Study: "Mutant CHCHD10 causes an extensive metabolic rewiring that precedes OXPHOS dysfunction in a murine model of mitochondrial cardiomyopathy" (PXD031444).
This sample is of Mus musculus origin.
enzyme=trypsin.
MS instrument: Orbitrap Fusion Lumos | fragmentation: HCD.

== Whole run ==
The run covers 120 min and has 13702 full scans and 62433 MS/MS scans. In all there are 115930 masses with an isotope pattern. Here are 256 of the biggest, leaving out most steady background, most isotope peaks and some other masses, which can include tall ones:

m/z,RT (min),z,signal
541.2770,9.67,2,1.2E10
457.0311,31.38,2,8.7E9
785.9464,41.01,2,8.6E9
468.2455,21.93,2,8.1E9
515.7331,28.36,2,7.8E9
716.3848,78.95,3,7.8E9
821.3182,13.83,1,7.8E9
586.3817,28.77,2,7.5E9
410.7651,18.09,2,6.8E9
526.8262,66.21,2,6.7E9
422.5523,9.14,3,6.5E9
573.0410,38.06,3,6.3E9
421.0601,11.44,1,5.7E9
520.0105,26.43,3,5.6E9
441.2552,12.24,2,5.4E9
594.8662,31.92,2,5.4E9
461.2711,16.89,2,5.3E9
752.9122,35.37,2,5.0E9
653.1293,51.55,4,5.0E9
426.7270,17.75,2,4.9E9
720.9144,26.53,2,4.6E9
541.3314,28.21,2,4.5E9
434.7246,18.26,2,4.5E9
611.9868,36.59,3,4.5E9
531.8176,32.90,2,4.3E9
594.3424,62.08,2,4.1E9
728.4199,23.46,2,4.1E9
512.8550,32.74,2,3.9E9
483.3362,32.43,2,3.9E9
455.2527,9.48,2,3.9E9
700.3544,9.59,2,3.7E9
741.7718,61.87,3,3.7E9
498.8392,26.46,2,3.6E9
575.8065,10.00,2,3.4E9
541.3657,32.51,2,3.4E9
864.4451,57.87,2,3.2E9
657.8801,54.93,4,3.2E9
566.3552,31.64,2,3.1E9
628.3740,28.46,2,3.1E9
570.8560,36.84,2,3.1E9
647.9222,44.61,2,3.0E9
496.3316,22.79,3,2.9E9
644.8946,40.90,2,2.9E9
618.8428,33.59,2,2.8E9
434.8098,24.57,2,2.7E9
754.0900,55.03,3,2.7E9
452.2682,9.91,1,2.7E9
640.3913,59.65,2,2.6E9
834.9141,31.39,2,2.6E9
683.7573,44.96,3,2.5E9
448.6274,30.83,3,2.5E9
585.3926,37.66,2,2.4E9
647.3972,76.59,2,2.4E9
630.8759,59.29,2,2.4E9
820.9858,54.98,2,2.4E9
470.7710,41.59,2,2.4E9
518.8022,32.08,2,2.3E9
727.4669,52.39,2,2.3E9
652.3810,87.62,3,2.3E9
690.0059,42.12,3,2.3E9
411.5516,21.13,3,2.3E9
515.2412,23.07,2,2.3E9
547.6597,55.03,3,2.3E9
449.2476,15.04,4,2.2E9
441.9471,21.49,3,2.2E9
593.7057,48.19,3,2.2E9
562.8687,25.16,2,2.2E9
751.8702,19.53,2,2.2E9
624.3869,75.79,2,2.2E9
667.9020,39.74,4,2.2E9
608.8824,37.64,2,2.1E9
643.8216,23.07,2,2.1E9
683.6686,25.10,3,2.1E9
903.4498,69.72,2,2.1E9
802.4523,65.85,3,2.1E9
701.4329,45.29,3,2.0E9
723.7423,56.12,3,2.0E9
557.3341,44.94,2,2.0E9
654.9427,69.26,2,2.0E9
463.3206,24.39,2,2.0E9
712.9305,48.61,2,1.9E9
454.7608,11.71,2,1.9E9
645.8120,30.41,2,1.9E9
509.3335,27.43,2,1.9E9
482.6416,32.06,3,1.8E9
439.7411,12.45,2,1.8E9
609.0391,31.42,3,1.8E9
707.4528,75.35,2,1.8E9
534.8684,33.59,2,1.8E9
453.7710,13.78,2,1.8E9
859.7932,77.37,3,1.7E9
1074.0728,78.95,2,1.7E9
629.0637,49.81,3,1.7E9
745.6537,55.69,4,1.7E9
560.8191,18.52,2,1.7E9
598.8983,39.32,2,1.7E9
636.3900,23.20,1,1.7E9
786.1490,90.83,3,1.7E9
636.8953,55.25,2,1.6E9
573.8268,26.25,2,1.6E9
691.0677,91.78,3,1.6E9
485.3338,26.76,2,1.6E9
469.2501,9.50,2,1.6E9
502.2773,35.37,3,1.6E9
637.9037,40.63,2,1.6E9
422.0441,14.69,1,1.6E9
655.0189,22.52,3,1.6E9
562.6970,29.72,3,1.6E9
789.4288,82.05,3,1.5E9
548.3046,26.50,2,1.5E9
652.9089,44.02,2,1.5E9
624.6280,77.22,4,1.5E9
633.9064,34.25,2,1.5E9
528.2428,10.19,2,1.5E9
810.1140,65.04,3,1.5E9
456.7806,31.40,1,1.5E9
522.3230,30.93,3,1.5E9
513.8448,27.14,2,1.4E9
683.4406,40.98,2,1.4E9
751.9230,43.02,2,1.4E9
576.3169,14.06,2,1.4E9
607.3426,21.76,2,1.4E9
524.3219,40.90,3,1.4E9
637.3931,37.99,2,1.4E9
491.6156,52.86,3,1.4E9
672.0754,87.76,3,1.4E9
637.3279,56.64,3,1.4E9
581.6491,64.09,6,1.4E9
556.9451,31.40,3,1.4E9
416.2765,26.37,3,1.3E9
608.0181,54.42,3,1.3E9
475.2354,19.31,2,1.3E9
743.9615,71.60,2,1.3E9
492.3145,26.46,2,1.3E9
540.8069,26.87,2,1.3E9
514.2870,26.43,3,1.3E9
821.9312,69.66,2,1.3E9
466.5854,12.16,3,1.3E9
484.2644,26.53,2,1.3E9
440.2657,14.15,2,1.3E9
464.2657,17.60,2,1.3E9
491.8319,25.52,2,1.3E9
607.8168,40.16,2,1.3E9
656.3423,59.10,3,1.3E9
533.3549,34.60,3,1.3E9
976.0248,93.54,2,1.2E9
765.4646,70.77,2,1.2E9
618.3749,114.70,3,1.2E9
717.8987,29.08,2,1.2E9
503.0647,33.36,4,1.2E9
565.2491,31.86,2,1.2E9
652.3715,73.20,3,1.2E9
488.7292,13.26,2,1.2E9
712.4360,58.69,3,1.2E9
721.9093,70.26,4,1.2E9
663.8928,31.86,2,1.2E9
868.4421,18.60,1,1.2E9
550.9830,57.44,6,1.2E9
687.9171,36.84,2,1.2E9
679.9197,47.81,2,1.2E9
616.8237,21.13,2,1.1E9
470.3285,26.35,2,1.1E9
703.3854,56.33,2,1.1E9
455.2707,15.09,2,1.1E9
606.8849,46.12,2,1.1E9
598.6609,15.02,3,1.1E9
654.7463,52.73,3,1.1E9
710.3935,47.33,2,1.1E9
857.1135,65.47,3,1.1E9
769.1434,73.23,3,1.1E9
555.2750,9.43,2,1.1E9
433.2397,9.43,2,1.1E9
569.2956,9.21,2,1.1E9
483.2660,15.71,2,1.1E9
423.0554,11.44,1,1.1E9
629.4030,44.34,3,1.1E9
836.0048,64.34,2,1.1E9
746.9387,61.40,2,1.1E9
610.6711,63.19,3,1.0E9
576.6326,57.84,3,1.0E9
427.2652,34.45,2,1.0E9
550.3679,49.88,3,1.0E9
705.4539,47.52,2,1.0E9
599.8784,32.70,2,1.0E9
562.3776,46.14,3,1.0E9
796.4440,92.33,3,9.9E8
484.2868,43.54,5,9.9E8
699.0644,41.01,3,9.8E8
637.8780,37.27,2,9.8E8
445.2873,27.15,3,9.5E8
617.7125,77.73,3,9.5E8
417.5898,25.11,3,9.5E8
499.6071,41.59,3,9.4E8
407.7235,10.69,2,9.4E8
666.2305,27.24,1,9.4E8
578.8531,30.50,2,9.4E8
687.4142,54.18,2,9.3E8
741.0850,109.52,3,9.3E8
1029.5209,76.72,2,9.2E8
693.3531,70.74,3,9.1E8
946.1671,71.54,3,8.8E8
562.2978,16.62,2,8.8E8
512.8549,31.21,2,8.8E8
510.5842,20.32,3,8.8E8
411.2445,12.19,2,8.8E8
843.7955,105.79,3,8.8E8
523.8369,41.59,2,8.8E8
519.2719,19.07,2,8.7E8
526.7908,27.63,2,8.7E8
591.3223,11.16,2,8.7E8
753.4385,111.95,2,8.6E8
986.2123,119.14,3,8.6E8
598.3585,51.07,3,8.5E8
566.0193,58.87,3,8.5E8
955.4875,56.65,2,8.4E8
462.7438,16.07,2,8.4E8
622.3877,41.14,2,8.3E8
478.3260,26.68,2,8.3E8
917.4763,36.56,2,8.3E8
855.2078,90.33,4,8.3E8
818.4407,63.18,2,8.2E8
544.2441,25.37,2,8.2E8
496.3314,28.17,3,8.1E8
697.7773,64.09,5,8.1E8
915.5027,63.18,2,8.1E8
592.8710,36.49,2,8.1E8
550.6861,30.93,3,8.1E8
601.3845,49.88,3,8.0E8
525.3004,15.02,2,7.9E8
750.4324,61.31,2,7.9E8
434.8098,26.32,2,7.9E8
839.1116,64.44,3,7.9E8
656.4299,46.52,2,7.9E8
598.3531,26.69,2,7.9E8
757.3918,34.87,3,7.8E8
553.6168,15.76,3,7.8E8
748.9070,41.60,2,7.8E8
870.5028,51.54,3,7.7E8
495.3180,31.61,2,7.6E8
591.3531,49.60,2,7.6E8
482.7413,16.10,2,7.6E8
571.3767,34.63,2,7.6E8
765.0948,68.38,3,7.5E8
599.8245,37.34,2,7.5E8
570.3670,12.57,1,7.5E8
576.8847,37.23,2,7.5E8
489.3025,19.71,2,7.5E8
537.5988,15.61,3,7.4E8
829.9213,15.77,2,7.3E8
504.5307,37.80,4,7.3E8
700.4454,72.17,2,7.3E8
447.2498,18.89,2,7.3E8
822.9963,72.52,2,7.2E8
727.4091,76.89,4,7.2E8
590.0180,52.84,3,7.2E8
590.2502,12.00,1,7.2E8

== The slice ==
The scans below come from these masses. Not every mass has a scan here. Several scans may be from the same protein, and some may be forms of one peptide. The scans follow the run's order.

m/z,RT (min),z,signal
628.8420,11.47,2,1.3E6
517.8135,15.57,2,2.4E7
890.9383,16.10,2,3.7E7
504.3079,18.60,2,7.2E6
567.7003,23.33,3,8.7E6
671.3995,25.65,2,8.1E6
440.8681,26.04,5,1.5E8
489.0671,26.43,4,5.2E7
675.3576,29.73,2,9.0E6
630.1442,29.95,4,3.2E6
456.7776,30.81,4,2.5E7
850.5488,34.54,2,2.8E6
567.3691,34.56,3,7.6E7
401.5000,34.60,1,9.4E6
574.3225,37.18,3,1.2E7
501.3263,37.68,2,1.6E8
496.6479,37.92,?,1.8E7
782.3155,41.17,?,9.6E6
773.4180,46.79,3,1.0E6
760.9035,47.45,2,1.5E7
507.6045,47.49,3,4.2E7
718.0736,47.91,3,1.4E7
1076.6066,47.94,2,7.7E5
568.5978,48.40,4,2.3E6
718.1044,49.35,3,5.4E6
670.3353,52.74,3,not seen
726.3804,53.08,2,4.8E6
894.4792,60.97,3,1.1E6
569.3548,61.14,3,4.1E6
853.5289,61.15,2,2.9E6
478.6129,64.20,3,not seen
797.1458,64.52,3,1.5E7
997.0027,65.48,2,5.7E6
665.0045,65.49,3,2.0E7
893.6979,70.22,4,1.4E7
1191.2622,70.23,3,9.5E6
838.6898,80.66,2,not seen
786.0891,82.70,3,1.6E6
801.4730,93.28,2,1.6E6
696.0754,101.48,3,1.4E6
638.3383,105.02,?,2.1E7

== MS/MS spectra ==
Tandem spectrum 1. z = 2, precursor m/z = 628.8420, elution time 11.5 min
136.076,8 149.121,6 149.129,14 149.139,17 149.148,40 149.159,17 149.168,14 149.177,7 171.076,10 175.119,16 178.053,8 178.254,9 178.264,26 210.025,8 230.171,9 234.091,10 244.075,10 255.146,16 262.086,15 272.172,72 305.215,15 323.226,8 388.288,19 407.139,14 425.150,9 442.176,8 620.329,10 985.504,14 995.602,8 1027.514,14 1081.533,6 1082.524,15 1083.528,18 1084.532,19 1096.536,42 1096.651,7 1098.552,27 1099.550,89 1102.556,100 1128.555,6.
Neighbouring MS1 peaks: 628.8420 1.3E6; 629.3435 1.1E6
Labelled peaks: y2 = 272.172, y2-17 = 255.146, y1 = 175.119, b2 = 262.086, intact tag = 305.215, b5 = 985.504, b3-18 = 407.139, a2 = 234.091, b2-18 = 244.075, parent-17^2+ = 620.329, b3 = 425.150, immonium Y = 136.076, y5 = 995.602, y6 = 1096.651
Ranking: {"C(cam)TYQK(tmtpro)PR": "98%"}
Source protein: Laminin subunit alpha-2 (Lama2, Q60675)

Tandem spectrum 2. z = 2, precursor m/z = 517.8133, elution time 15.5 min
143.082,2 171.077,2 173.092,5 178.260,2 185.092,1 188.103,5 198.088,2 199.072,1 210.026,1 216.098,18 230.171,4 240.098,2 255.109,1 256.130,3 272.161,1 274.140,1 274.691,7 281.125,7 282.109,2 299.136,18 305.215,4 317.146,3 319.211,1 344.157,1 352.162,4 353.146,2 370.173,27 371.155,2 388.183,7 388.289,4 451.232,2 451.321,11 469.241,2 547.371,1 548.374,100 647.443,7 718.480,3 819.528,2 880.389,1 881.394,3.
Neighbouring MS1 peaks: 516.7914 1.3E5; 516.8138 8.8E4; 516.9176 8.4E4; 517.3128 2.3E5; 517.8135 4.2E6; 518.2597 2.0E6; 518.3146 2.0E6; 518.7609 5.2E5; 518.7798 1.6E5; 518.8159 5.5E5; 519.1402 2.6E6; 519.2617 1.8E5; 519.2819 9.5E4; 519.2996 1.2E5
Labelled peaks: y2 = 548.374, b4-18 = 370.173, internal TQS-18 = 299.136, internal QS = 216.098, y1 = 451.321, y3 = 647.443, b4 = 388.183, internal QS-28 = 188.103, b2 = 173.092, intact tag = 305.215, internal TQS = 317.146, internal QS-18 = 198.088, b5-18 = 469.241, b4-17 = 371.155
Ranking: {"ATQSVPK(tmtpro)": "95%"}
Source protein: GrpE protein homolog 1, mitochondrial (Grpel1, Q99LP6)

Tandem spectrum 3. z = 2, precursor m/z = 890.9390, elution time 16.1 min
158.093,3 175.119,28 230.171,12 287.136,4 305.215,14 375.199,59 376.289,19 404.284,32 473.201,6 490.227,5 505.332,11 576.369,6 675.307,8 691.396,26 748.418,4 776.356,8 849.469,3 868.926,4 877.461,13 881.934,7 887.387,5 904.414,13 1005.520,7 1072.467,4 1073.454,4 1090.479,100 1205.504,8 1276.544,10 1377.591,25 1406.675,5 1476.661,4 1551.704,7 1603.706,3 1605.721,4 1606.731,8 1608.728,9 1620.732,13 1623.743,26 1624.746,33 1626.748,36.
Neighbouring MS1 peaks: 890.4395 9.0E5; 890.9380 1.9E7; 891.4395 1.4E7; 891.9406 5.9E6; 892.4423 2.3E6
Labelled peaks: y10 = 1090.479, y3 = 375.199, b1 = 404.284, y1 = 175.119, b4 = 691.396, y13 = 1377.591, a1 = 376.289, intact tag = 305.215, y8 = 904.414, b6 = 877.461, b2 = 505.332, y12 = 1276.544, y11 = 1205.504, y7 = 776.356, y6 = 675.307, b7 = 1005.520, parent-18^2+ = 881.934, b3 = 576.369, y4-17 = 473.201, y8-17 = 887.387, b11 = 1406.675, y4 = 490.227, y2-17 = 287.136, b5 = 748.418, y10-17 = 1073.454, y10-18 = 1072.467, y1-17 = 158.093, a6 = 849.469
Ranking: {"(tmtpro)-VTADGEQTGQDAER": "99%"}
Source protein: Laminin subunit alpha-2 (Lama2, Q60675)

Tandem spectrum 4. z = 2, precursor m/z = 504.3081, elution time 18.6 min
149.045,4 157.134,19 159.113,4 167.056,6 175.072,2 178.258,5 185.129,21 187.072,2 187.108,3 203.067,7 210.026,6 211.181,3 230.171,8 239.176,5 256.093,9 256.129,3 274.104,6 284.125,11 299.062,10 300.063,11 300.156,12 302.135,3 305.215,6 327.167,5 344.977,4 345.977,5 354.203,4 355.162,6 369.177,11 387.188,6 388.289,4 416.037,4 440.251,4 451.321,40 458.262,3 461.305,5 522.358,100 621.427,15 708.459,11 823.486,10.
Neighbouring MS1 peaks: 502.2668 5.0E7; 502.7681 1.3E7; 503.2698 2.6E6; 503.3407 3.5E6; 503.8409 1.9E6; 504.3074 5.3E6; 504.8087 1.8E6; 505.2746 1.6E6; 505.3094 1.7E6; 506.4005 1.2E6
Labelled peaks: y2 = 522.358, y1 = 451.321, b2 = 185.129, a2 = 157.134, y3 = 621.427, b3 = 300.156, internal DSV-18 = 284.125, b4-18 = 369.177, y4 = 708.459, y5 = 823.486, internal ADS-18 = 256.093, internal DS = 203.067, internal ADS = 274.104, b4 = 387.188, intact tag = 305.215, internal SV-28 = 159.113, internal DSV = 302.135, internal SV = 187.108, internal AD = 187.072, internal DS-28 = 175.072
Ranking: {"LADSVAK(tmtpro)": "98%"}
Source protein: Laminin subunit alpha-2 (Lama2, Q60675) (or a close relative)

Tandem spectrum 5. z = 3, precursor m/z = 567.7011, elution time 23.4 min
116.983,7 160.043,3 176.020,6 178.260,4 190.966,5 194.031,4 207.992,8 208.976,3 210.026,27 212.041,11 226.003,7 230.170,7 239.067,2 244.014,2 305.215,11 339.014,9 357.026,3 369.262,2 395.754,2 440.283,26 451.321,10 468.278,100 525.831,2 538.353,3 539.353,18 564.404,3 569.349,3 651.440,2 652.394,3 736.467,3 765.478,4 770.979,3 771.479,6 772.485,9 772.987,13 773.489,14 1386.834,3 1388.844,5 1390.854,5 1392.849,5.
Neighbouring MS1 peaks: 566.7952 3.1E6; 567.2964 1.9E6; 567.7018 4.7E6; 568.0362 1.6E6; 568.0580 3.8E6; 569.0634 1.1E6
Labelled peaks: intact tag = 305.215, y1 = 451.321, y4 = 765.478, y2 = 564.404, b5^2+ = 569.349, y3 = 651.440, b4^2+ = 525.831, b1^2+ = 369.262
Ranking: {"(tmtpro)-K(tmtpro)QANSIK(tmtpro)": "90%"}
Source protein: Laminin subunit alpha-2 (Lama2, Q60675)

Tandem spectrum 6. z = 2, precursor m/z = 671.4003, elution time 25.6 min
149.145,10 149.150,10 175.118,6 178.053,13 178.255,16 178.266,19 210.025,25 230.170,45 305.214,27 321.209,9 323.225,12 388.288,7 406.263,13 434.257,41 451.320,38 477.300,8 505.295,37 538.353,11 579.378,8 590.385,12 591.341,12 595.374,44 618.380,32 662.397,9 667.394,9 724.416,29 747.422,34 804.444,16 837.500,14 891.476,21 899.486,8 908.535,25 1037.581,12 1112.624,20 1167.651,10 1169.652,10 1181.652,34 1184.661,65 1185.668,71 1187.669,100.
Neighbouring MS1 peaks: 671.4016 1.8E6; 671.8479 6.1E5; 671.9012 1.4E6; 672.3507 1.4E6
Labelled peaks: y3 = 595.374, b1 = 434.257, y1 = 451.320, b2 = 505.295, b4 = 747.422, b3 = 618.380, y4 = 724.416, intact tag = 305.214, y6 = 908.535, b6 = 891.476, b5 = 804.444, y5 = 837.500, a1 = 406.263, a3 = 590.385, y2 = 538.353, parent-18^2+ = 662.397, a2 = 477.300
Ranking: {"(tmtpro)-EAIEGSK(tmtpro)": "99%"}
Source protein: Laminin subunit alpha-2 (Lama2, Q60675)

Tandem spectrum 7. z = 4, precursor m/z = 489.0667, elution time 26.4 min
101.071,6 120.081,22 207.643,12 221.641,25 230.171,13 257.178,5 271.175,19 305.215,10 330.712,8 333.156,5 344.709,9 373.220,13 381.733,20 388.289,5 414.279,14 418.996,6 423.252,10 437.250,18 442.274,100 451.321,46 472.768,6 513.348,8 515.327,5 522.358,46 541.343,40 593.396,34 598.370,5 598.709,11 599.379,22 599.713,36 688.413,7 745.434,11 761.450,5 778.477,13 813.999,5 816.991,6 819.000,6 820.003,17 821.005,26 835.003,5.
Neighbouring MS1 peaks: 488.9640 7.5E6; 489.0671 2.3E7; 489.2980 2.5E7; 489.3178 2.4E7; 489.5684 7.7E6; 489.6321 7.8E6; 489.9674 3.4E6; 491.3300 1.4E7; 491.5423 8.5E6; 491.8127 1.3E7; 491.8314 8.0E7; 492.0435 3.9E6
Labelled peaks: y1 = 451.321, intact tag = 305.215, b2-17 = 515.327
Ranking: {"(tmtpro)-ARPEVNVK(tmtpro)K(tmtpro)": "60%"}
Source protein: Laminin subunit alpha-2 (Lama2, Q60675), if the peptide is right
Probably co-isolated: (tmtpro)-HVFGQAAK(tmtpro), 3+, precursor 489.30. Ions: y2 = 522.358, b2 = 541.343, y3 = 593.396, b3 = 688.413, b4 = 745.434, y5 = 778.477

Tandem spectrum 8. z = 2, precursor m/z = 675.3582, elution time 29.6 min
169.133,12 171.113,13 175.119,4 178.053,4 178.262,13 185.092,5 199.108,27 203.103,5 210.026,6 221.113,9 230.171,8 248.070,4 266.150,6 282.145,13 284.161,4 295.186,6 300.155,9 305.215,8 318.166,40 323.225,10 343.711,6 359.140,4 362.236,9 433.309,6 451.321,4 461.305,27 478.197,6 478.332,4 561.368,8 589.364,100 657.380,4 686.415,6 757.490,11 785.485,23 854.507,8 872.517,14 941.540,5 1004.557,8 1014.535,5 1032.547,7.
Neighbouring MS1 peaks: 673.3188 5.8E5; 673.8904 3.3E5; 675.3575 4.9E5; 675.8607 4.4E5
Labelled peaks: b3 = 589.364, y3 = 318.166, b2 = 461.305, internal PT = 199.108, b5 = 785.485, b6 = 872.517, internal PT-28 = 171.113, a5 = 757.490, b1 = 362.236, y3-18 = 300.155, y2 = 221.113, b6-18 = 854.507, a3 = 561.368, a7 = 1004.557, intact tag = 305.215, b7 = 1032.547, internal PVS-18 = 266.150, a2 = 433.309, y4 = 478.197, b4 = 686.415, b7-18 = 1014.535, y2-18 = 203.103, internal C(cam)PT = 359.140, internal SC(cam) = 248.070, internal PVS = 284.161
Ranking: {"(tmtpro)-GVQPVSC(cam)PTT": "99%"}
Source protein: Laminin subunit alpha-2 (Lama2, Q60675)

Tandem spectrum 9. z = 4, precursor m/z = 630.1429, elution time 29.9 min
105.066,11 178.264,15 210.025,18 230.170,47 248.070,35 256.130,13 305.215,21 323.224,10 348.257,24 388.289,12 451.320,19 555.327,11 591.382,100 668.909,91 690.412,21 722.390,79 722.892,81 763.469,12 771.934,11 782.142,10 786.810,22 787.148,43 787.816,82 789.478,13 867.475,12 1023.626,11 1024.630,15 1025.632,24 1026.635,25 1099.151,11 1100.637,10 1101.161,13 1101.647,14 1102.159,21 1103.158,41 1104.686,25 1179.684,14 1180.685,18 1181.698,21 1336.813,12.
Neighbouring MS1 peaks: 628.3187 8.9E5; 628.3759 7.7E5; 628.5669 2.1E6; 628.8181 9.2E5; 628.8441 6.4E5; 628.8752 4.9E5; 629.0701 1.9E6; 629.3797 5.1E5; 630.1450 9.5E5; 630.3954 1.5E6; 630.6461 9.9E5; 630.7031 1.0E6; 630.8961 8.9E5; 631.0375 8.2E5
Labelled peaks: y5^2+ = 591.382, b7^2+ = 668.909, b4 = 690.412, intact tag = 305.215, y1 = 451.320, b5 = 789.478, b7 = 1336.813
Ranking: {"(tmtpro)-TNAVVK(tmtpro)DPSK(tmtpro)NK(tmtpro)": "90%"}
Source protein: Laminin subunit alpha-2 (Lama2, Q60675)

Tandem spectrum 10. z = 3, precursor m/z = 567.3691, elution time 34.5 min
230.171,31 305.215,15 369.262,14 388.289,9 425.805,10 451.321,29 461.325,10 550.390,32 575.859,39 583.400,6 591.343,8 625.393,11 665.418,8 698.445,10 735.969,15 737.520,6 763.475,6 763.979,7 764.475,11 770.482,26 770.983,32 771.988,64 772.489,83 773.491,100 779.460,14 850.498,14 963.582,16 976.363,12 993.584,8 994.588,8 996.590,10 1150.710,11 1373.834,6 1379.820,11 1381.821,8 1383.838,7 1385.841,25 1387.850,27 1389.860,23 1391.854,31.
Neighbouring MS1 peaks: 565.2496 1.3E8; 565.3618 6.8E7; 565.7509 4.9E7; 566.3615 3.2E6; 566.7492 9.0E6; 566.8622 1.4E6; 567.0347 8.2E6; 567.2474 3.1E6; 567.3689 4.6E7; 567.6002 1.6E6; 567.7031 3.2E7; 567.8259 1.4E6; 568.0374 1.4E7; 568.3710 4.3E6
Labelled peaks: b5^2+ = 575.859, y2 = 550.390, y1 = 451.321, y6 = 963.582, intact tag = 305.215, b1^2+ = 369.262, y5 = 850.498, y4 = 779.460, b6^2+ = 625.393, b5 = 1150.710, b3^2+ = 461.325, b2^2+ = 425.805, y3 = 665.418, b1 = 737.520
Ranking: {"(tmtpro)-K(tmtpro)LANDVK(tmtpro)": "99%"}
Source protein: Laminin subunit alpha-2 (Lama2, Q60675)

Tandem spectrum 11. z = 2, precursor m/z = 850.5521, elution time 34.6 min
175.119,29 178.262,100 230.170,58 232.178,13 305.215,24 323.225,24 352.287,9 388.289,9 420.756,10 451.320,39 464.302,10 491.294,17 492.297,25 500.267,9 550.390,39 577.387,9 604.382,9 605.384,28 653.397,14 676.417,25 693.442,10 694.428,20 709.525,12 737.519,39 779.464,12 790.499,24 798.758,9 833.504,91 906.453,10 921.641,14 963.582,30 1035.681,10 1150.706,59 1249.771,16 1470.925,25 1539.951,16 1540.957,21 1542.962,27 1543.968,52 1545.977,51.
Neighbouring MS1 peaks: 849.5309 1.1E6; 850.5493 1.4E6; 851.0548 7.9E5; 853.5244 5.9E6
The same neutral mass as scan 10, at another charge and at about the same time. Recurring here: that scan's b1, b5, y1, y2, y4 and y6.
Labelled peaks: b5 = 1150.706, y2 = 550.390, y1 = 451.320, b1 = 737.519, y6 = 963.582, intact tag = 305.215, b6 = 1249.771, b3 = 921.641, y4 = 779.464, a1 = 709.525, b4 = 1035.681
Ranking: {"(tmtpro)-K(tmtpro)LANDVK(tmtpro)": "95%"}
Source protein: Laminin subunit alpha-2 (Lama2, Q60675)

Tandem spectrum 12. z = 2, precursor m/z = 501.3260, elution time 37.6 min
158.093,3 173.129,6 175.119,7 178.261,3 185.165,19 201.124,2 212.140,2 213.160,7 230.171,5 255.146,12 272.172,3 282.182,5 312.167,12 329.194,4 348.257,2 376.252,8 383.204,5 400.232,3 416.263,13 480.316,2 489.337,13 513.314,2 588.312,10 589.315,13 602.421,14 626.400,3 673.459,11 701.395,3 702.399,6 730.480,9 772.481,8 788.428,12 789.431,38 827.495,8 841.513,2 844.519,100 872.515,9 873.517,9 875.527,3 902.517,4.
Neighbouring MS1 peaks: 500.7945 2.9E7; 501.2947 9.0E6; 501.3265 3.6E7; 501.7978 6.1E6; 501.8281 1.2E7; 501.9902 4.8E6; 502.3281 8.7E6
Labelled peaks: b3 = 602.421, b2 = 489.337, y3-17 = 312.167, y2-17 = 255.146, b4 = 673.459, b5 = 730.480, b1 = 376.252, y1 = 175.119, y4-17 = 383.204, y3 = 329.194, y6 = 626.400, y1-17 = 158.093, y4 = 400.232, y2 = 272.172, y5 = 513.314, a1 = 348.257
Ranking: {"(tmtpro)-ALLAGPR": "99%"}
Source protein: Natriuretic peptides A (Nppa, P05125)

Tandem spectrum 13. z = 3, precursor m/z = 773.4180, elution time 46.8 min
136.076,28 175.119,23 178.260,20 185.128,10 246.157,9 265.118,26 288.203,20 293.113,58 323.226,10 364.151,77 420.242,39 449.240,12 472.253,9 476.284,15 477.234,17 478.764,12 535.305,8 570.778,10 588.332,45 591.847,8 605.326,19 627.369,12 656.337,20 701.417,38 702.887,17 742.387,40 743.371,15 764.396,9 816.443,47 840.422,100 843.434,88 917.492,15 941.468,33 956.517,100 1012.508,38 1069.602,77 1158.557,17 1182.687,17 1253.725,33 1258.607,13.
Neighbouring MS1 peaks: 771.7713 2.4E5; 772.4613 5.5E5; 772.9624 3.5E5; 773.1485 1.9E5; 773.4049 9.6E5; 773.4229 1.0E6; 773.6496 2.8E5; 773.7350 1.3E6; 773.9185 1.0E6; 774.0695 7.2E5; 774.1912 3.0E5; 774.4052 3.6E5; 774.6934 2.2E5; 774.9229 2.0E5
Labelled peaks: b13^2+ = 816.443, b1 = 420.242, y1 = 175.119
Ranking: {"(tmtpro)-DAALMEAARANNVQEVRR": "25%", "(ac)-MELNSLLLLLEAAEYLERR": "5%"}

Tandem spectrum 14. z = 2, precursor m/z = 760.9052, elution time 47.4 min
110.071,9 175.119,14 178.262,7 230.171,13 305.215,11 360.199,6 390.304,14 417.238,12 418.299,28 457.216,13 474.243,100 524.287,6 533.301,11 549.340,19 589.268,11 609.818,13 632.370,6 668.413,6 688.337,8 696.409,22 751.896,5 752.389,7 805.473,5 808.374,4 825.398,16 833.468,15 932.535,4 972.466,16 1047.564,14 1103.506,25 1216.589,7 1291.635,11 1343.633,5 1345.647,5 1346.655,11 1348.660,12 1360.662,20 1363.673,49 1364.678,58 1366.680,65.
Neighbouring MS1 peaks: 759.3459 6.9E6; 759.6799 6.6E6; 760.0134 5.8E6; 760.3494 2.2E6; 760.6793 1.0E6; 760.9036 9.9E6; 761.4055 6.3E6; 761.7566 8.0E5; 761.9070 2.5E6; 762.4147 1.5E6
Labelled peaks: y5 = 474.243, b1 = 418.299, y10 = 1103.506, b3 = 696.409, b2 = 549.340, y8 = 825.398, y9 = 972.466, b4 = 833.468, b6 = 1047.564, y1 = 175.119, a1 = 390.304, y5-17 = 457.216, b8^2+ = 609.818, intact tag = 305.215, y6 = 589.268, immonium H = 110.071, y7 = 688.337, parent-17^2+ = 752.389, y4 = 360.199, a3 = 668.413, b6^2+ = 524.287, a4 = 805.473, parent-18^2+ = 751.896, y8-17 = 808.374, b5 = 932.535
Ranking: {"(tmtpro)-LMFHVDNGAGR": "99%"}
Source protein: Laminin subunit alpha-2 (Lama2, Q60675)

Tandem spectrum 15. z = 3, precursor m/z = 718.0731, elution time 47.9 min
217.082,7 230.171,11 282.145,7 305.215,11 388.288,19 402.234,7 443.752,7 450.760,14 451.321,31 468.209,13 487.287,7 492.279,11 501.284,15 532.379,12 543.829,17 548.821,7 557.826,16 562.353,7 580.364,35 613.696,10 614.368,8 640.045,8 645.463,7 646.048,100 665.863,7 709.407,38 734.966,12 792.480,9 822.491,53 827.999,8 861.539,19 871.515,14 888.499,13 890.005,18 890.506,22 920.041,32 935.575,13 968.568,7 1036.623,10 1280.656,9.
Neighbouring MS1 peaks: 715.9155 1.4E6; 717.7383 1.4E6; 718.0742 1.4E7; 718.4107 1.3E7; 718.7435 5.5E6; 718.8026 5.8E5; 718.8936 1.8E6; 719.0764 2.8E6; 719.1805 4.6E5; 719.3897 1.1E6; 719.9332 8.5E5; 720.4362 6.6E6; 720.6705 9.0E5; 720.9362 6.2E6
Labelled peaks: y12^3+ = 646.048, y4 = 822.491, y3 = 709.407, y2 = 580.364, y11^2+ = 920.041, y1 = 451.321, y10^2+ = 871.515, internal PPSAD = 468.209, y5 = 935.575, y7^2+ = 734.966, intact tag = 305.215, y11^3+ = 613.696, y6 = 1036.623, y8^2+ = 792.480, y9^2+ = 827.999, y12^2+ = 968.568, internal PPS = 282.145, y2-18 = 562.353, b2 = 217.082, b10^2+ = 665.863
Ranking: {"TDPPSADK(tmtpro)TLLEEK(tmtpro)": "99%"}
Source protein: GrpE protein homolog 1, mitochondrial (Grpel1, Q99LP6)

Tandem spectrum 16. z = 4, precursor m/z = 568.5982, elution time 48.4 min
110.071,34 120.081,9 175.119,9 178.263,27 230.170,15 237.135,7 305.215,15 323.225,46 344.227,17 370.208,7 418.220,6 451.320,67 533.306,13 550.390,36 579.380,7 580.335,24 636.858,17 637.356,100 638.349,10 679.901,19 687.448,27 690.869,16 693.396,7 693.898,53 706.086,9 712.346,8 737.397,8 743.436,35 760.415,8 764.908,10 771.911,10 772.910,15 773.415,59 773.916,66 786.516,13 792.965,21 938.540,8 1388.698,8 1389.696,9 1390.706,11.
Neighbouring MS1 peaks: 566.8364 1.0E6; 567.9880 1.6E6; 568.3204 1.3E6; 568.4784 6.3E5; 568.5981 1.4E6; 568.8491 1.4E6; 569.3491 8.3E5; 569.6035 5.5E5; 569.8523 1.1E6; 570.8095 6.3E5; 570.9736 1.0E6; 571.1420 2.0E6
Labelled peaks: b6^2+ = 637.356, y1 = 451.320, b7^2+ = 693.898, y2 = 550.390, b8^2+ = 743.436, immonium H = 110.071, y3 = 687.448, b5^2+ = 580.335, b9^2+ = 792.965, y3^2+ = 344.227, intact tag = 305.215, y4 = 786.516, internal VH = 237.135
Ranking: {"(tmtpro)-K(tmtpro)GSYN(deam)NIVVHVK(tmtpro)": "90%"}
Source protein: Laminin subunit alpha-2 (Lama2, Q60675)

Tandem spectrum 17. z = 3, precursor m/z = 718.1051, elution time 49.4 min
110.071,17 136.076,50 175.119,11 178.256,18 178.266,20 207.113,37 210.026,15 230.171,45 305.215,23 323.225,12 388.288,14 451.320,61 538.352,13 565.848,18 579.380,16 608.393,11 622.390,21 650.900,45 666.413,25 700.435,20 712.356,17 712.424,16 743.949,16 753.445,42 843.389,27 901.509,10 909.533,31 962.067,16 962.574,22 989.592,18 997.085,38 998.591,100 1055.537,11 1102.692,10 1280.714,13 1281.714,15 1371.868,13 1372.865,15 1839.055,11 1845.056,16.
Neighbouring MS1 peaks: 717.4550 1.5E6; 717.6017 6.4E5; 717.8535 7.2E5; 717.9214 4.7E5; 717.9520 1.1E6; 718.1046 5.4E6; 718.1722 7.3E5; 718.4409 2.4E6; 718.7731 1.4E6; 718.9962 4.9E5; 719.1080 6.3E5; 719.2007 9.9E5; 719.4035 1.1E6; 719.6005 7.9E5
Labelled peaks: y1 = 451.320, b10^2+ = 650.900, y4 = 753.445, y6 = 909.533, y3 = 666.413, intact tag = 305.215, b9^2+ = 622.390, b11^2+ = 700.435, b8^2+ = 565.848, parent-17^3+ = 712.424, y2 = 579.380, b12^2+ = 743.949, b6-17 = 901.509
Ranking: {"(tmtpro)-TTRPTGVLLGVSSQK(tmtpro)": "99%"}
Source protein: Laminin subunit alpha-2 (Lama2, Q60675)

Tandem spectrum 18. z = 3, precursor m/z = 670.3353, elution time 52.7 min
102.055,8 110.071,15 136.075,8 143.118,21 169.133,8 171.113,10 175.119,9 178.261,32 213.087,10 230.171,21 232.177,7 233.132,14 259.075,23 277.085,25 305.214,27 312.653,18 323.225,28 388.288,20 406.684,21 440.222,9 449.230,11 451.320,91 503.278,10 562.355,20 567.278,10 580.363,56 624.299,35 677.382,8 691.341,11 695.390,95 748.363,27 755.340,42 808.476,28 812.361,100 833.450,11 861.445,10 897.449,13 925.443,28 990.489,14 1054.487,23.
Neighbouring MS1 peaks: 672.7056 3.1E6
Labelled peaks: b5 = 812.361, y3 = 695.390, y1 = 451.320, y2 = 580.363, b4 = 755.340, b3 = 624.299, y4 = 808.476, b6 = 925.443, intact tag = 305.214, b5-64 = 748.363, internal EM(ox) = 277.085, internal EM(ox)-18 = 259.075, b7 = 1054.487, internal GI-28 = 143.118, y2-18 = 562.355, b7-64 = 990.489, a6 = 897.449, b4-64 = 691.341, b2-64 = 503.278, b2 = 567.278, internal GI = 171.113, b6-64 = 861.445, immonium E = 102.055, y3-18 = 677.382
Ranking: {"(tmtpro)-M(ox)DGMGIEM(ox)IDEK(tmtpro)": "99%"}
Source protein: Laminin subunit alpha-2 (Lama2, Q60675)

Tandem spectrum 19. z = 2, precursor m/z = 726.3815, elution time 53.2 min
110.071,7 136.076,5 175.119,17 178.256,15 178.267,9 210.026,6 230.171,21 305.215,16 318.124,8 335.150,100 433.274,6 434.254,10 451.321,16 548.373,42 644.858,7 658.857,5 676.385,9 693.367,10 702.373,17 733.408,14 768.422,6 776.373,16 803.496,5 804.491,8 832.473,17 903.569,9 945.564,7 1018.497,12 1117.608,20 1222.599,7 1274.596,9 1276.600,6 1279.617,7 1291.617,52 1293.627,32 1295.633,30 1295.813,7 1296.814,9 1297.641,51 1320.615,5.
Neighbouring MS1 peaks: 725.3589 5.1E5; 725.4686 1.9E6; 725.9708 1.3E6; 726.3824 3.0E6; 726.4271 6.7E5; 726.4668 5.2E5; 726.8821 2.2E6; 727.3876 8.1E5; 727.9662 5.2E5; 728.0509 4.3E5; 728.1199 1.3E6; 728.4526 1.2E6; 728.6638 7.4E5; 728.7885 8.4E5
Labelled peaks: y2 = 335.150, b8 = 1117.608, y1 = 175.119, b5 = 832.473, intact tag = 305.215, y7 = 776.373, b4 = 733.408, y9 = 1018.497, b1 = 434.254, b3 = 676.385, y2-17 = 318.124, b6 = 945.564
Ranking: {"(tmtpro)-ELEGVLGDC(cam)R": "99%"}
Source protein: Arsenite methyltransferase (As3mt, Q91WU5)

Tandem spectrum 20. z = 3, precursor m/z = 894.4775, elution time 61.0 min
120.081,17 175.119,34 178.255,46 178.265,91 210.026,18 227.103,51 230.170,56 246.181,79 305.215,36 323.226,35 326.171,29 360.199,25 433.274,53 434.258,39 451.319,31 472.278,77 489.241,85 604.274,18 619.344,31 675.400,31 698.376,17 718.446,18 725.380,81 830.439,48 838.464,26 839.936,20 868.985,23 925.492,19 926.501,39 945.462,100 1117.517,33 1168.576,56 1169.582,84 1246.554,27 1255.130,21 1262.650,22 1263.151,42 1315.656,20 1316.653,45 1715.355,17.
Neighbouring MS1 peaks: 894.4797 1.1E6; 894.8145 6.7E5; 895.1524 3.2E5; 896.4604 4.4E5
Labelled peaks: y8 = 945.462, y4 = 489.241, b1 = 433.274, y7 = 830.439, b11^2+ = 926.501, intact tag = 305.215, y1 = 175.119, y10 = 1117.517, b3 = 675.400, y11 = 1246.554, y3 = 360.199, b10^2+ = 868.985, y12^2+ = 839.936, y5 = 604.274, b7^2+ = 718.446
Ranking: {"(tmtpro)-QIENTLK(tmtpro)EGN(deam)DILDEANR": "98%"}
Source protein: Laminin subunit alpha-2 (Lama2, Q60675)

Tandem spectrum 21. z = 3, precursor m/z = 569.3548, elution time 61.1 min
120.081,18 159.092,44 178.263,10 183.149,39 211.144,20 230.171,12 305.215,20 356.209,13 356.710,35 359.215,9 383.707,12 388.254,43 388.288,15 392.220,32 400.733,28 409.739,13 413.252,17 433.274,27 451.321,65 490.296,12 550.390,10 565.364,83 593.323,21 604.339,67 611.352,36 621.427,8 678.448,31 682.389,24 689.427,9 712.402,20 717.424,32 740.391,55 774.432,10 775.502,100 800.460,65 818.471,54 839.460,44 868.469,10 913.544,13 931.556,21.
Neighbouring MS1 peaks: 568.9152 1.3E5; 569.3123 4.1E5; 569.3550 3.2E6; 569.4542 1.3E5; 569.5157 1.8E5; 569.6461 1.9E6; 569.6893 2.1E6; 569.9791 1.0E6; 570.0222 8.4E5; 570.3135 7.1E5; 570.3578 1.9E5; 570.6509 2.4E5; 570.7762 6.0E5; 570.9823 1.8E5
Labelled peaks: y4 = 775.502, y2 = 565.364, b3 = 604.339, b5-18 = 800.460, y1 = 451.321, b5 = 818.471, y4^2+ = 388.254, internal LP-28 = 183.149, b4 = 717.424, y3 = 678.448, b1 = 433.274, b6 = 931.556, internal LP = 211.144, intact tag = 305.215, b6-18 = 913.544, b2 = 490.296, a4 = 689.427
Ranking: {"(tmtpro)-QGNLTLPLNK(tmtpro)": "99%"}
Source protein: NAD kinase 2, mitochondrial (Nadk2, Q8C5H8)
Probably co-isolated: (tmtpro)-SSGGFVWAC(cam)K(tmtpro), 3+, precursor 569.64. Ions: b4 = 593.323, y2 = 611.352, y3 = 682.389, b5 = 740.391, b6 = 839.460, y4 = 868.469

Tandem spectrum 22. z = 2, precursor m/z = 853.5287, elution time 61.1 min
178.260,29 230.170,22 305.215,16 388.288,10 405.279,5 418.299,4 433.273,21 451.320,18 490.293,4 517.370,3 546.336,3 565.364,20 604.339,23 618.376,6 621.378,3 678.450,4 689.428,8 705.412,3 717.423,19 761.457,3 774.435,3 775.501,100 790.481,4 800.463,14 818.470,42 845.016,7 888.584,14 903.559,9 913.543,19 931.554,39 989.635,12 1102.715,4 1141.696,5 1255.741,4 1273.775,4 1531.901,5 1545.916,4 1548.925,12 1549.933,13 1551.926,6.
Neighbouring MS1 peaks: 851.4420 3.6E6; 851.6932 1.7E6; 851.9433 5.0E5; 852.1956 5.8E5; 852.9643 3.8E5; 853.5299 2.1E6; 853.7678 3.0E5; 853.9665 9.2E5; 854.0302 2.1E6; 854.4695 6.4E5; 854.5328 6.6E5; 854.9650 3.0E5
The same neutral mass as scan 21, at another charge and at about the same time. Recurring here: that scan's b3, b4, b5, b6, y1, y2, y3 and y4.
Labelled peaks: y4 = 775.501, b5 = 818.470, b6 = 931.554, b3 = 604.339, b1 = 433.273, y2 = 565.364, b4 = 717.423, b6-18 = 913.543, y1 = 451.320, intact tag = 305.215, y5 = 888.584, b5-18 = 800.463, y6 = 989.635, a6 = 903.559, a4 = 689.428, parent-17^2+ = 845.016, a1 = 405.279, b8 = 1141.696, b9 = 1255.741, y7 = 1102.715, y9 = 1273.775, a5 = 790.481, b2 = 490.293, y3 = 678.450
Ranking: {"(tmtpro)-QGNLTLPLNK(tmtpro)": "99%"}
Source protein: NAD kinase 2, mitochondrial (Nadk2, Q8C5H8)

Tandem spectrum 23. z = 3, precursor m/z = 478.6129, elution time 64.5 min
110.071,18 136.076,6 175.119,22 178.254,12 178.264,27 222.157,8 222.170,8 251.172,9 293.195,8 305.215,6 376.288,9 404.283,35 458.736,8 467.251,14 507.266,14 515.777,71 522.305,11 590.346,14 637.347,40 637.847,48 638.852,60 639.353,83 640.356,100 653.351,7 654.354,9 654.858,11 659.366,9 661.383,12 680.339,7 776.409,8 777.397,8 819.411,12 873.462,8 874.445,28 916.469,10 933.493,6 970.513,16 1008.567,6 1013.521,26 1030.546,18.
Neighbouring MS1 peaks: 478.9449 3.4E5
Labelled peaks: y9^2+ = 515.777, b1 = 404.283, y9-17 = 1013.521, y1 = 175.119, y9 = 1030.546, y9-17^2+ = 507.266, y8^2+ = 467.251, y8-17 = 916.469, a1 = 376.288, y8-17^2+ = 458.736, y8 = 933.493, immonium Y = 136.076, intact tag = 305.215
Ranking: {"(tmtpro)-VPALAYWPGR": "85%"}
Source protein: Arylsulfatase G (Arsg, Q3TYD4)
Probably co-isolated: (tmtpro)-GIDAIHSIFR, 3+, precursor 478.28. Ions: y4 = 522.305, b3 = 590.346, y5 = 659.366, b4 = 661.383

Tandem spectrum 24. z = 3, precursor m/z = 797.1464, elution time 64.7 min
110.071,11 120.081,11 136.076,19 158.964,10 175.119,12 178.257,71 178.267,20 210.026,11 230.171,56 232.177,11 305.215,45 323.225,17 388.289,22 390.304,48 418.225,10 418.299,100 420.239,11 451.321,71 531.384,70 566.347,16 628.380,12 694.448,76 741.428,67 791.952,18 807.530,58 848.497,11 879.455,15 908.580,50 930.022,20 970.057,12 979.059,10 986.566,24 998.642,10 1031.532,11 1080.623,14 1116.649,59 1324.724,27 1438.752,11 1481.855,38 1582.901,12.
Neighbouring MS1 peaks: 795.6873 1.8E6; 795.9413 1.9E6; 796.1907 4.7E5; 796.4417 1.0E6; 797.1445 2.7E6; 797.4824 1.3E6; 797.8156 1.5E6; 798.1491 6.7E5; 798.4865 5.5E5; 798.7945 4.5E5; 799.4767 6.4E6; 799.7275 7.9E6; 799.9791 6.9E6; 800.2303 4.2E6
Labelled peaks: b1 = 418.299, b3 = 694.448, y1 = 451.321, b2 = 531.384, y7^2+ = 741.428, b4 = 807.530, b5 = 908.580, a1 = 390.304, intact tag = 305.215, y7 = 1481.855, y11^2+ = 986.566, y10^2+ = 930.022, immonium Y = 136.076, y8^2+ = 791.952, y2 = 566.347, y5^2+ = 628.380, b11^2+ = 970.057, y8 = 1582.901, internal PEQEK(tmtpro)D = 1031.532, y9^2+ = 848.497, y3 = 998.642
Ranking: {"(tmtpro)-ILYLTPEQEK(tmtpro)DK(tmtpro)": "99%"}
Source protein: Eukaryotic peptide chain release factor subunit 1 (Etf1, Q8BWY3)

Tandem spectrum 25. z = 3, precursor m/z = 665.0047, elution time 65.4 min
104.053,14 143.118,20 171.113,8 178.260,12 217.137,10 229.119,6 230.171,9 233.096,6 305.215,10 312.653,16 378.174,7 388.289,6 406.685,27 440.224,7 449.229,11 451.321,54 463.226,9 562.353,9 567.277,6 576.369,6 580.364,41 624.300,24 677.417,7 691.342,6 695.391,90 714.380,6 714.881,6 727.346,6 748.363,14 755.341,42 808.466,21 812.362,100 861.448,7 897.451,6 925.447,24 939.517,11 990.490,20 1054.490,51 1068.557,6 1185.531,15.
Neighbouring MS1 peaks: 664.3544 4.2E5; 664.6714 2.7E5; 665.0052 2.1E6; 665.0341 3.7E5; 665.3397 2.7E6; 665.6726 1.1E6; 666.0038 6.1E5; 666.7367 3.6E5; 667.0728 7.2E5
Compared with scan 18, the neutral mass is about 15.99 Da lighter. Shared peaks include that scan's b3, b4, b5, b6, b7, y1, y2 and y3.
Labelled peaks: b5 = 812.362, y3 = 695.391, y1 = 451.321, b7 = 1054.490, b4 = 755.341, y2 = 580.364, b6 = 925.447, b3 = 624.300, b7-64 = 990.490, internal GI-28 = 143.118, b8 = 1185.531, immonium M = 104.053, b5-64 = 748.363, y5 = 939.517, intact tag = 305.215, y2-18 = 562.353, internal GI = 171.113, b6-64 = 861.448, b2 = 567.277, a6 = 897.451, internal ID = 229.119, y6 = 1068.557, b4-64 = 691.342, a4 = 727.346
Ranking: {"(tmtpro)-M(ox)DGMGIEMIDEK(tmtpro)": "99%"}
Source protein: Laminin subunit alpha-2 (Lama2, Q60675)

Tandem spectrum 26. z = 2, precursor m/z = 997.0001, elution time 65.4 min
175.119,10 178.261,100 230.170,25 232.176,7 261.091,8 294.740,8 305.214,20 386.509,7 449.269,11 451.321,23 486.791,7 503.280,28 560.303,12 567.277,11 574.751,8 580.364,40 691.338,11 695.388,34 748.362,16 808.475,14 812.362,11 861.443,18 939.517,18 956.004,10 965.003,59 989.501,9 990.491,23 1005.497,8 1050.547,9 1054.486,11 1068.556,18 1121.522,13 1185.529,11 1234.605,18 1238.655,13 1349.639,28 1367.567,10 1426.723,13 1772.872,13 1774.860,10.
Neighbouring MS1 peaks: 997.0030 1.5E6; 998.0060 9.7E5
The same neutral mass as scan 25, in a different charge state and at about the same time. Shared peaks include that scan's b5, b7, b8, y1, y2, y3, y5 and y6.
Labelled peaks: parent-64^2+ = 965.003, y2 = 580.364, y3 = 695.388, b2-64 = 503.280, b10-64 = 1349.639, b7-64 = 990.491, y1 = 451.321, intact tag = 305.214, b6-64 = 861.443, y6 = 1068.556, y5 = 939.517, b5-64 = 748.362, y4 = 808.475, y8 = 1238.655, y10 = 1426.723, b3-64 = 560.303, b4-64 = 691.338, b8 = 1185.529, b2 = 567.277, b7 = 1054.486, b5 = 812.362, y6-18 = 1050.547
Ranking: {"(tmtpro)-M(ox)DGMGIEMIDEK(tmtpro)": "99%"}
Source protein: Laminin subunit alpha-2 (Lama2, Q60675)

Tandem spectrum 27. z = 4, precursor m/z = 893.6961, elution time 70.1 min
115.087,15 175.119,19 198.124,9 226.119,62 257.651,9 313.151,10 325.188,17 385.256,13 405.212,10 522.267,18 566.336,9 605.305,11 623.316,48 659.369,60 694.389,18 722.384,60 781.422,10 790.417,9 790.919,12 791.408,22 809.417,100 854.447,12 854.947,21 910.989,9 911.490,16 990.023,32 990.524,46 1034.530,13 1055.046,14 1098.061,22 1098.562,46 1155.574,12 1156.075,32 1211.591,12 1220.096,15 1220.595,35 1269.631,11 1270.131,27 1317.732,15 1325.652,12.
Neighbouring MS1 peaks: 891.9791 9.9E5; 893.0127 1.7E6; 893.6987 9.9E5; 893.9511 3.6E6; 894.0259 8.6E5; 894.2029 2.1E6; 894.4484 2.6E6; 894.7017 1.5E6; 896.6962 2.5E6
Labelled peaks: b5 = 809.417, internal PQ = 226.119, b4 = 722.384, y12^2+ = 659.369, b3 = 623.316, y18^2+ 13C = 990.524, y20^2+ 13C = 1098.562, y22^2+ 13C = 1220.595, y18^2+ = 990.023, y23^2+ 13C = 1270.131, y20^2+ = 1098.061, b5-18 = 791.408, y15^2+ 13C = 854.947, y1 = 175.119, b2 = 522.267, a4 = 694.389, internal PQV = 325.188, y16^2+ 13C = 911.490, y12 = 1317.732, y22^2+ = 1220.096, b7 = 1034.530, y3 = 385.256, y22-17^2+ = 1211.591, y14^2+ 13C = 790.919, y15^2+ = 854.447, y21^2+ = 1155.574, b3-18 = 605.305, y23^2+ = 1269.631, internal GYAL = 405.212, internal SPQ = 313.151, a5 = 781.422, y16^2+ = 910.989, internal PQ-28 = 198.124, y14^2+ = 790.417, y10^2+ = 566.336
Ranking: {"(tmtpro)-GC(cam)TVSPQVEDSEGTIQFDGEGYALVSRPIR": "99%"}
Source protein: Laminin subunit alpha-2 (Lama2, Q60675)

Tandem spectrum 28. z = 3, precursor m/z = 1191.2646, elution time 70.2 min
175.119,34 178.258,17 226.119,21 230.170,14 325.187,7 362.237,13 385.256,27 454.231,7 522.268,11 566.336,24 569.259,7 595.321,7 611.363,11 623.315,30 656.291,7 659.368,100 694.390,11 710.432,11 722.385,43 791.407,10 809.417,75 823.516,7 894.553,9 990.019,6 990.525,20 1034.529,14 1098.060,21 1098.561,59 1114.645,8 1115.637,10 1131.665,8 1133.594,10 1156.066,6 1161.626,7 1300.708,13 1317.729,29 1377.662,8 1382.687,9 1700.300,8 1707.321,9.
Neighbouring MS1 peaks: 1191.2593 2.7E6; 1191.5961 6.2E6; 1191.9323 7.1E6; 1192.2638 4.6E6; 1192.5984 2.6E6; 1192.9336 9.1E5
Same neutral mass as scan 27, in a different charge state and at about the same time. Shared peaks include scan 27's b7, y1, y3, y10^2+, y12, y12^2+, y18^2+ and y20^2+.
Labelled peaks: y12^2+ = 659.368, b5 = 809.417, b4 = 722.385, y1 = 175.119, b3 = 623.315, y12 = 1317.729, y3 = 385.256, y10^2+ = 566.336, y20^2+ = 1098.060, internal PQ = 226.119, b7 = 1034.529, b1 = 362.237, y12-17 = 1300.708, y5-17 = 611.363, a4 = 694.390, y6-17 = 710.432, b2 = 522.268, b8 = 1133.594, b5-18 = 791.407, y8-17 = 894.553, b10 = 1377.662, y10 = 1131.665, y10-17 = 1114.645, internal PQV = 325.187, internal PQVE = 454.231, y7-17 = 823.516, internal PQVED = 569.259, a3 = 595.321, internal PQVEDS = 656.291, y18^2+ = 990.019
Ranking: {"(tmtpro)-GC(cam)TVSPQVEDSEGTIQFDGEGYALVSRPIR": "90%"}
Source protein: Laminin subunit alpha-2 (Lama2, Q60675)

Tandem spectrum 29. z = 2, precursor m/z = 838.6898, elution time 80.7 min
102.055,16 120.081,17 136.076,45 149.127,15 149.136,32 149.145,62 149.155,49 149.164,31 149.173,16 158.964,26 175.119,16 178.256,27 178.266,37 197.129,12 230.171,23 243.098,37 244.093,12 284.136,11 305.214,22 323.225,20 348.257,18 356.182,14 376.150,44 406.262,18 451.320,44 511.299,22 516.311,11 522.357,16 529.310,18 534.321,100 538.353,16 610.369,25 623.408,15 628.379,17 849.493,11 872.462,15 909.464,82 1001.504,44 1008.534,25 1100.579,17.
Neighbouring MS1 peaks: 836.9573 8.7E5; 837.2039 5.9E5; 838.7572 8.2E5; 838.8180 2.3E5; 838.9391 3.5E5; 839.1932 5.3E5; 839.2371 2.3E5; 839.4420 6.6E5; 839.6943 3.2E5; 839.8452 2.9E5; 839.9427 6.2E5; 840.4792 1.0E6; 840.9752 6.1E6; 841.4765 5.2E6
Labelled peaks: no assignments
Ranking: unassigned

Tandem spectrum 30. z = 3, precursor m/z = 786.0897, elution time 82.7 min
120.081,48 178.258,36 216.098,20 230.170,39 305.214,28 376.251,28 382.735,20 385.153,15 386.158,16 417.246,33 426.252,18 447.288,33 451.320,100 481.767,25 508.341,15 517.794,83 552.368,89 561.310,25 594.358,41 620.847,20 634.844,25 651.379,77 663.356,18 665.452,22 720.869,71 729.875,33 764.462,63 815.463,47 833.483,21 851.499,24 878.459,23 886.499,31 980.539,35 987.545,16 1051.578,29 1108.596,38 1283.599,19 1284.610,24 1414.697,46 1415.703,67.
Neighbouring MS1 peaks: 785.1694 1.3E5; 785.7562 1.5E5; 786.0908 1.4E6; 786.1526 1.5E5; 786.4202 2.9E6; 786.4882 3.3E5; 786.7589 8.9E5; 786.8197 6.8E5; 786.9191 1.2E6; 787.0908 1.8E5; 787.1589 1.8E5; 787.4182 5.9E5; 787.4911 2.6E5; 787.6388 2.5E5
Labelled peaks: no assignments
Ranking: unassigned

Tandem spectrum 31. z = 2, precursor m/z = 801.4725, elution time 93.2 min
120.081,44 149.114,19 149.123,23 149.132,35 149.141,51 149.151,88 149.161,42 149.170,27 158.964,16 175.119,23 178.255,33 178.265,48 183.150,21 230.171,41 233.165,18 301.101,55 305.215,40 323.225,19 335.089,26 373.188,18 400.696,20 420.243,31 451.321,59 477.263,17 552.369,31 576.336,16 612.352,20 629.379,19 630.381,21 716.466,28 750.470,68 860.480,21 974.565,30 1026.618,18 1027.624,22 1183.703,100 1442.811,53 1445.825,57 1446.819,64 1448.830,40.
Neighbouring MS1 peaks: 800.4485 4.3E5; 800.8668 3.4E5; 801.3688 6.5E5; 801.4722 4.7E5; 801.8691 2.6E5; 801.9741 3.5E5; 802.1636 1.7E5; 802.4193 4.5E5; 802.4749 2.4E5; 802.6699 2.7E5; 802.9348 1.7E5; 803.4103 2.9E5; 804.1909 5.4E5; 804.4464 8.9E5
Labelled peaks: immonium F = 120.081, intact tag = 305.215, b1 = 420.243, y1 = 175.119, y9 13C = 1027.624, b6 = 860.480, y5-17 = 612.352, y5 = 629.379, y9 = 1026.618, b2 = 477.263, b3 = 576.336
Ranking: {"(tmtpro)-DGVGLNLPPLFR": "90%"}
Source protein: Schlafen family member 5 (Slfn5, Q8CBA2)

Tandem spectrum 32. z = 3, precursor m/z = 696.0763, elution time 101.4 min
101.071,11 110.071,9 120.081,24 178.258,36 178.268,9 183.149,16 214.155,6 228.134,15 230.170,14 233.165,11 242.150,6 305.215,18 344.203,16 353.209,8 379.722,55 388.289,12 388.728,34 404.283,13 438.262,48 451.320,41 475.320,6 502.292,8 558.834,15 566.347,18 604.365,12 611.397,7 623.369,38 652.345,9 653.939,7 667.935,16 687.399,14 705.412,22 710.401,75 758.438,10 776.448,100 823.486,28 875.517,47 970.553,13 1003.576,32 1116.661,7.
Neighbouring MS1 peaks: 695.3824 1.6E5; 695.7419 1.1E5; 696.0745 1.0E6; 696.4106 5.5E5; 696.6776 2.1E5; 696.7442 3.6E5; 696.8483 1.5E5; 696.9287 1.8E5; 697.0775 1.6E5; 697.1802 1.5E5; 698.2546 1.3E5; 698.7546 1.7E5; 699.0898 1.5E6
Labelled peaks: b5 = 776.448, y4 = 710.401, b6 = 875.517, y1 = 451.320, y3 = 623.369, b7 = 1003.576, y5 = 823.486, immonium F = 120.081, b4 = 705.412, intact tag = 305.215, y2 = 566.347, internal VQ = 228.134, b4-18 = 687.399, y6 = 970.553, b1 = 404.283, b3 = 604.365, immonium Q = 101.071, b5-18 = 758.438, b8 = 1116.661, internal QL-28 = 214.155, internal QL = 242.150, b2 = 475.320
Ranking: {"(tmtpro)-VAETAVQLFISGDK(tmtpro)": "99%"}
Source protein: Eukaryotic peptide chain release factor subunit 1 (Etf1, Q8BWY3)

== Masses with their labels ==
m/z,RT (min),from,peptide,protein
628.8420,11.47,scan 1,C(cam)TYQK(tmtpro)PR,Lama2
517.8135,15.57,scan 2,ATQSVPK(tmtpro),Grpel1
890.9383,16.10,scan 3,(tmtpro)-VTADGEQTGQDAER,Lama2
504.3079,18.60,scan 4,LADSVAK(tmtpro),Lama2 (or a close relative)
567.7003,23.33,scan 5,(tmtpro)-K(tmtpro)QANSIK(tmtpro),Lama2
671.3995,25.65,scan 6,(tmtpro)-EAIEGSK(tmtpro),Lama2
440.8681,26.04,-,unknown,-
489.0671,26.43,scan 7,(tmtpro)-ARPEVNVK(tmtpro)K(tmtpro) (uncertain),"Lama2, if the peptide is right"
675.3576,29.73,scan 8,(tmtpro)-GVQPVSC(cam)PTT,Lama2
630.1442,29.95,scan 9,(tmtpro)-TNAVVK(tmtpro)DPSK(tmtpro)NK(tmtpro),Lama2
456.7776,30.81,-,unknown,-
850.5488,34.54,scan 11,(tmtpro)-K(tmtpro)LANDVK(tmtpro),Lama2
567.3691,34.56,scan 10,(tmtpro)-K(tmtpro)LANDVK(tmtpro),Lama2
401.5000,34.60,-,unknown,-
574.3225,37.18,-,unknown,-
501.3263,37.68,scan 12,(tmtpro)-ALLAGPR,Nppa
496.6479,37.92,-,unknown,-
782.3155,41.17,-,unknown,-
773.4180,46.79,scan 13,(tmtpro)-DAALMEAARANNVQEVRR (only a guess),-
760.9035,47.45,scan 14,(tmtpro)-LMFHVDNGAGR,Lama2
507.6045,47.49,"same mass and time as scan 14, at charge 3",(tmtpro)-LMFHVDNGAGR,Lama2
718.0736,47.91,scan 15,TDPPSADK(tmtpro)TLLEEK(tmtpro),Grpel1
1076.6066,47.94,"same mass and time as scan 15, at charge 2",TDPPSADK(tmtpro)TLLEEK(tmtpro),Grpel1
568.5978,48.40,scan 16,(tmtpro)-K(tmtpro)GSYN(deam)NIVVHVK(tmtpro),Lama2
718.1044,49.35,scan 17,(tmtpro)-TTRPTGVLLGVSSQK(tmtpro),Lama2
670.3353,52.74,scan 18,(tmtpro)-M(ox)DGMGIEM(ox)IDEK(tmtpro),Lama2
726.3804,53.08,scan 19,(tmtpro)-ELEGVLGDC(cam)R,As3mt
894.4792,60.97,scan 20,(tmtpro)-QIENTLK(tmtpro)EGN(deam)DILDEANR,Lama2
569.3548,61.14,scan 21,(tmtpro)-QGNLTLPLNK(tmtpro),Nadk2
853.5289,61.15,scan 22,(tmtpro)-QGNLTLPLNK(tmtpro),Nadk2
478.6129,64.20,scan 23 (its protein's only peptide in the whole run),(tmtpro)-VPALAYWPGR,Arsg (rests on one peptide)
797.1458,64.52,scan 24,(tmtpro)-ILYLTPEQEK(tmtpro)DK(tmtpro),Etf1
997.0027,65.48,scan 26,(tmtpro)-M(ox)DGMGIEMIDEK(tmtpro),Lama2
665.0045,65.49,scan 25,(tmtpro)-M(ox)DGMGIEMIDEK(tmtpro),Lama2
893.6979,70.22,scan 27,(tmtpro)-GC(cam)TVSPQVEDSEGTIQFDGEGYALVSRPIR,Lama2
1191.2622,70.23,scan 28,(tmtpro)-GC(cam)TVSPQVEDSEGTIQFDGEGYALVSRPIR,Lama2
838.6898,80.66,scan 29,unknown,-
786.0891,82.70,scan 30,unknown,-
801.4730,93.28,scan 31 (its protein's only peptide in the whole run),(tmtpro)-DGVGLNLPPLFR,Slfn5 (rests on one peptide)
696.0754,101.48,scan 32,(tmtpro)-VAETAVQLFISGDK(tmtpro),Etf1
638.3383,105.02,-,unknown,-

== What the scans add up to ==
- Scans 1, 3, 4, 5, 6, 8, 9, 10, 11, 14, 16, 17, 18, 20, 25, 26, 27 and 28: 14 peptides of Laminin subunit alpha-2 (Lama2, Q60675). These scans cover residues 1653-1666, 1815-1821, 1823-1840, 1979-1985, 2068-2086, 2135-2141, 2160-2171, 2323-2352, 2706-2712, 2966-3003 and 3109-3118 of its 3118 residues. 1 of the peptides could also come from a close relative. Scan 7 may belong here too.
- Scans 2 and 15: 2 peptides of GrpE protein homolog 1, mitochondrial (Grpel1, Q99LP6). These scans cover residues 51-64 and 121-127 of its 217 residues.
- Scans 24 and 32: 2 peptides of Eukaryotic peptide chain release factor subunit 1 (Etf1, Q8BWY3). These scans cover residues 205-218 and 343-354 of its 437 residues.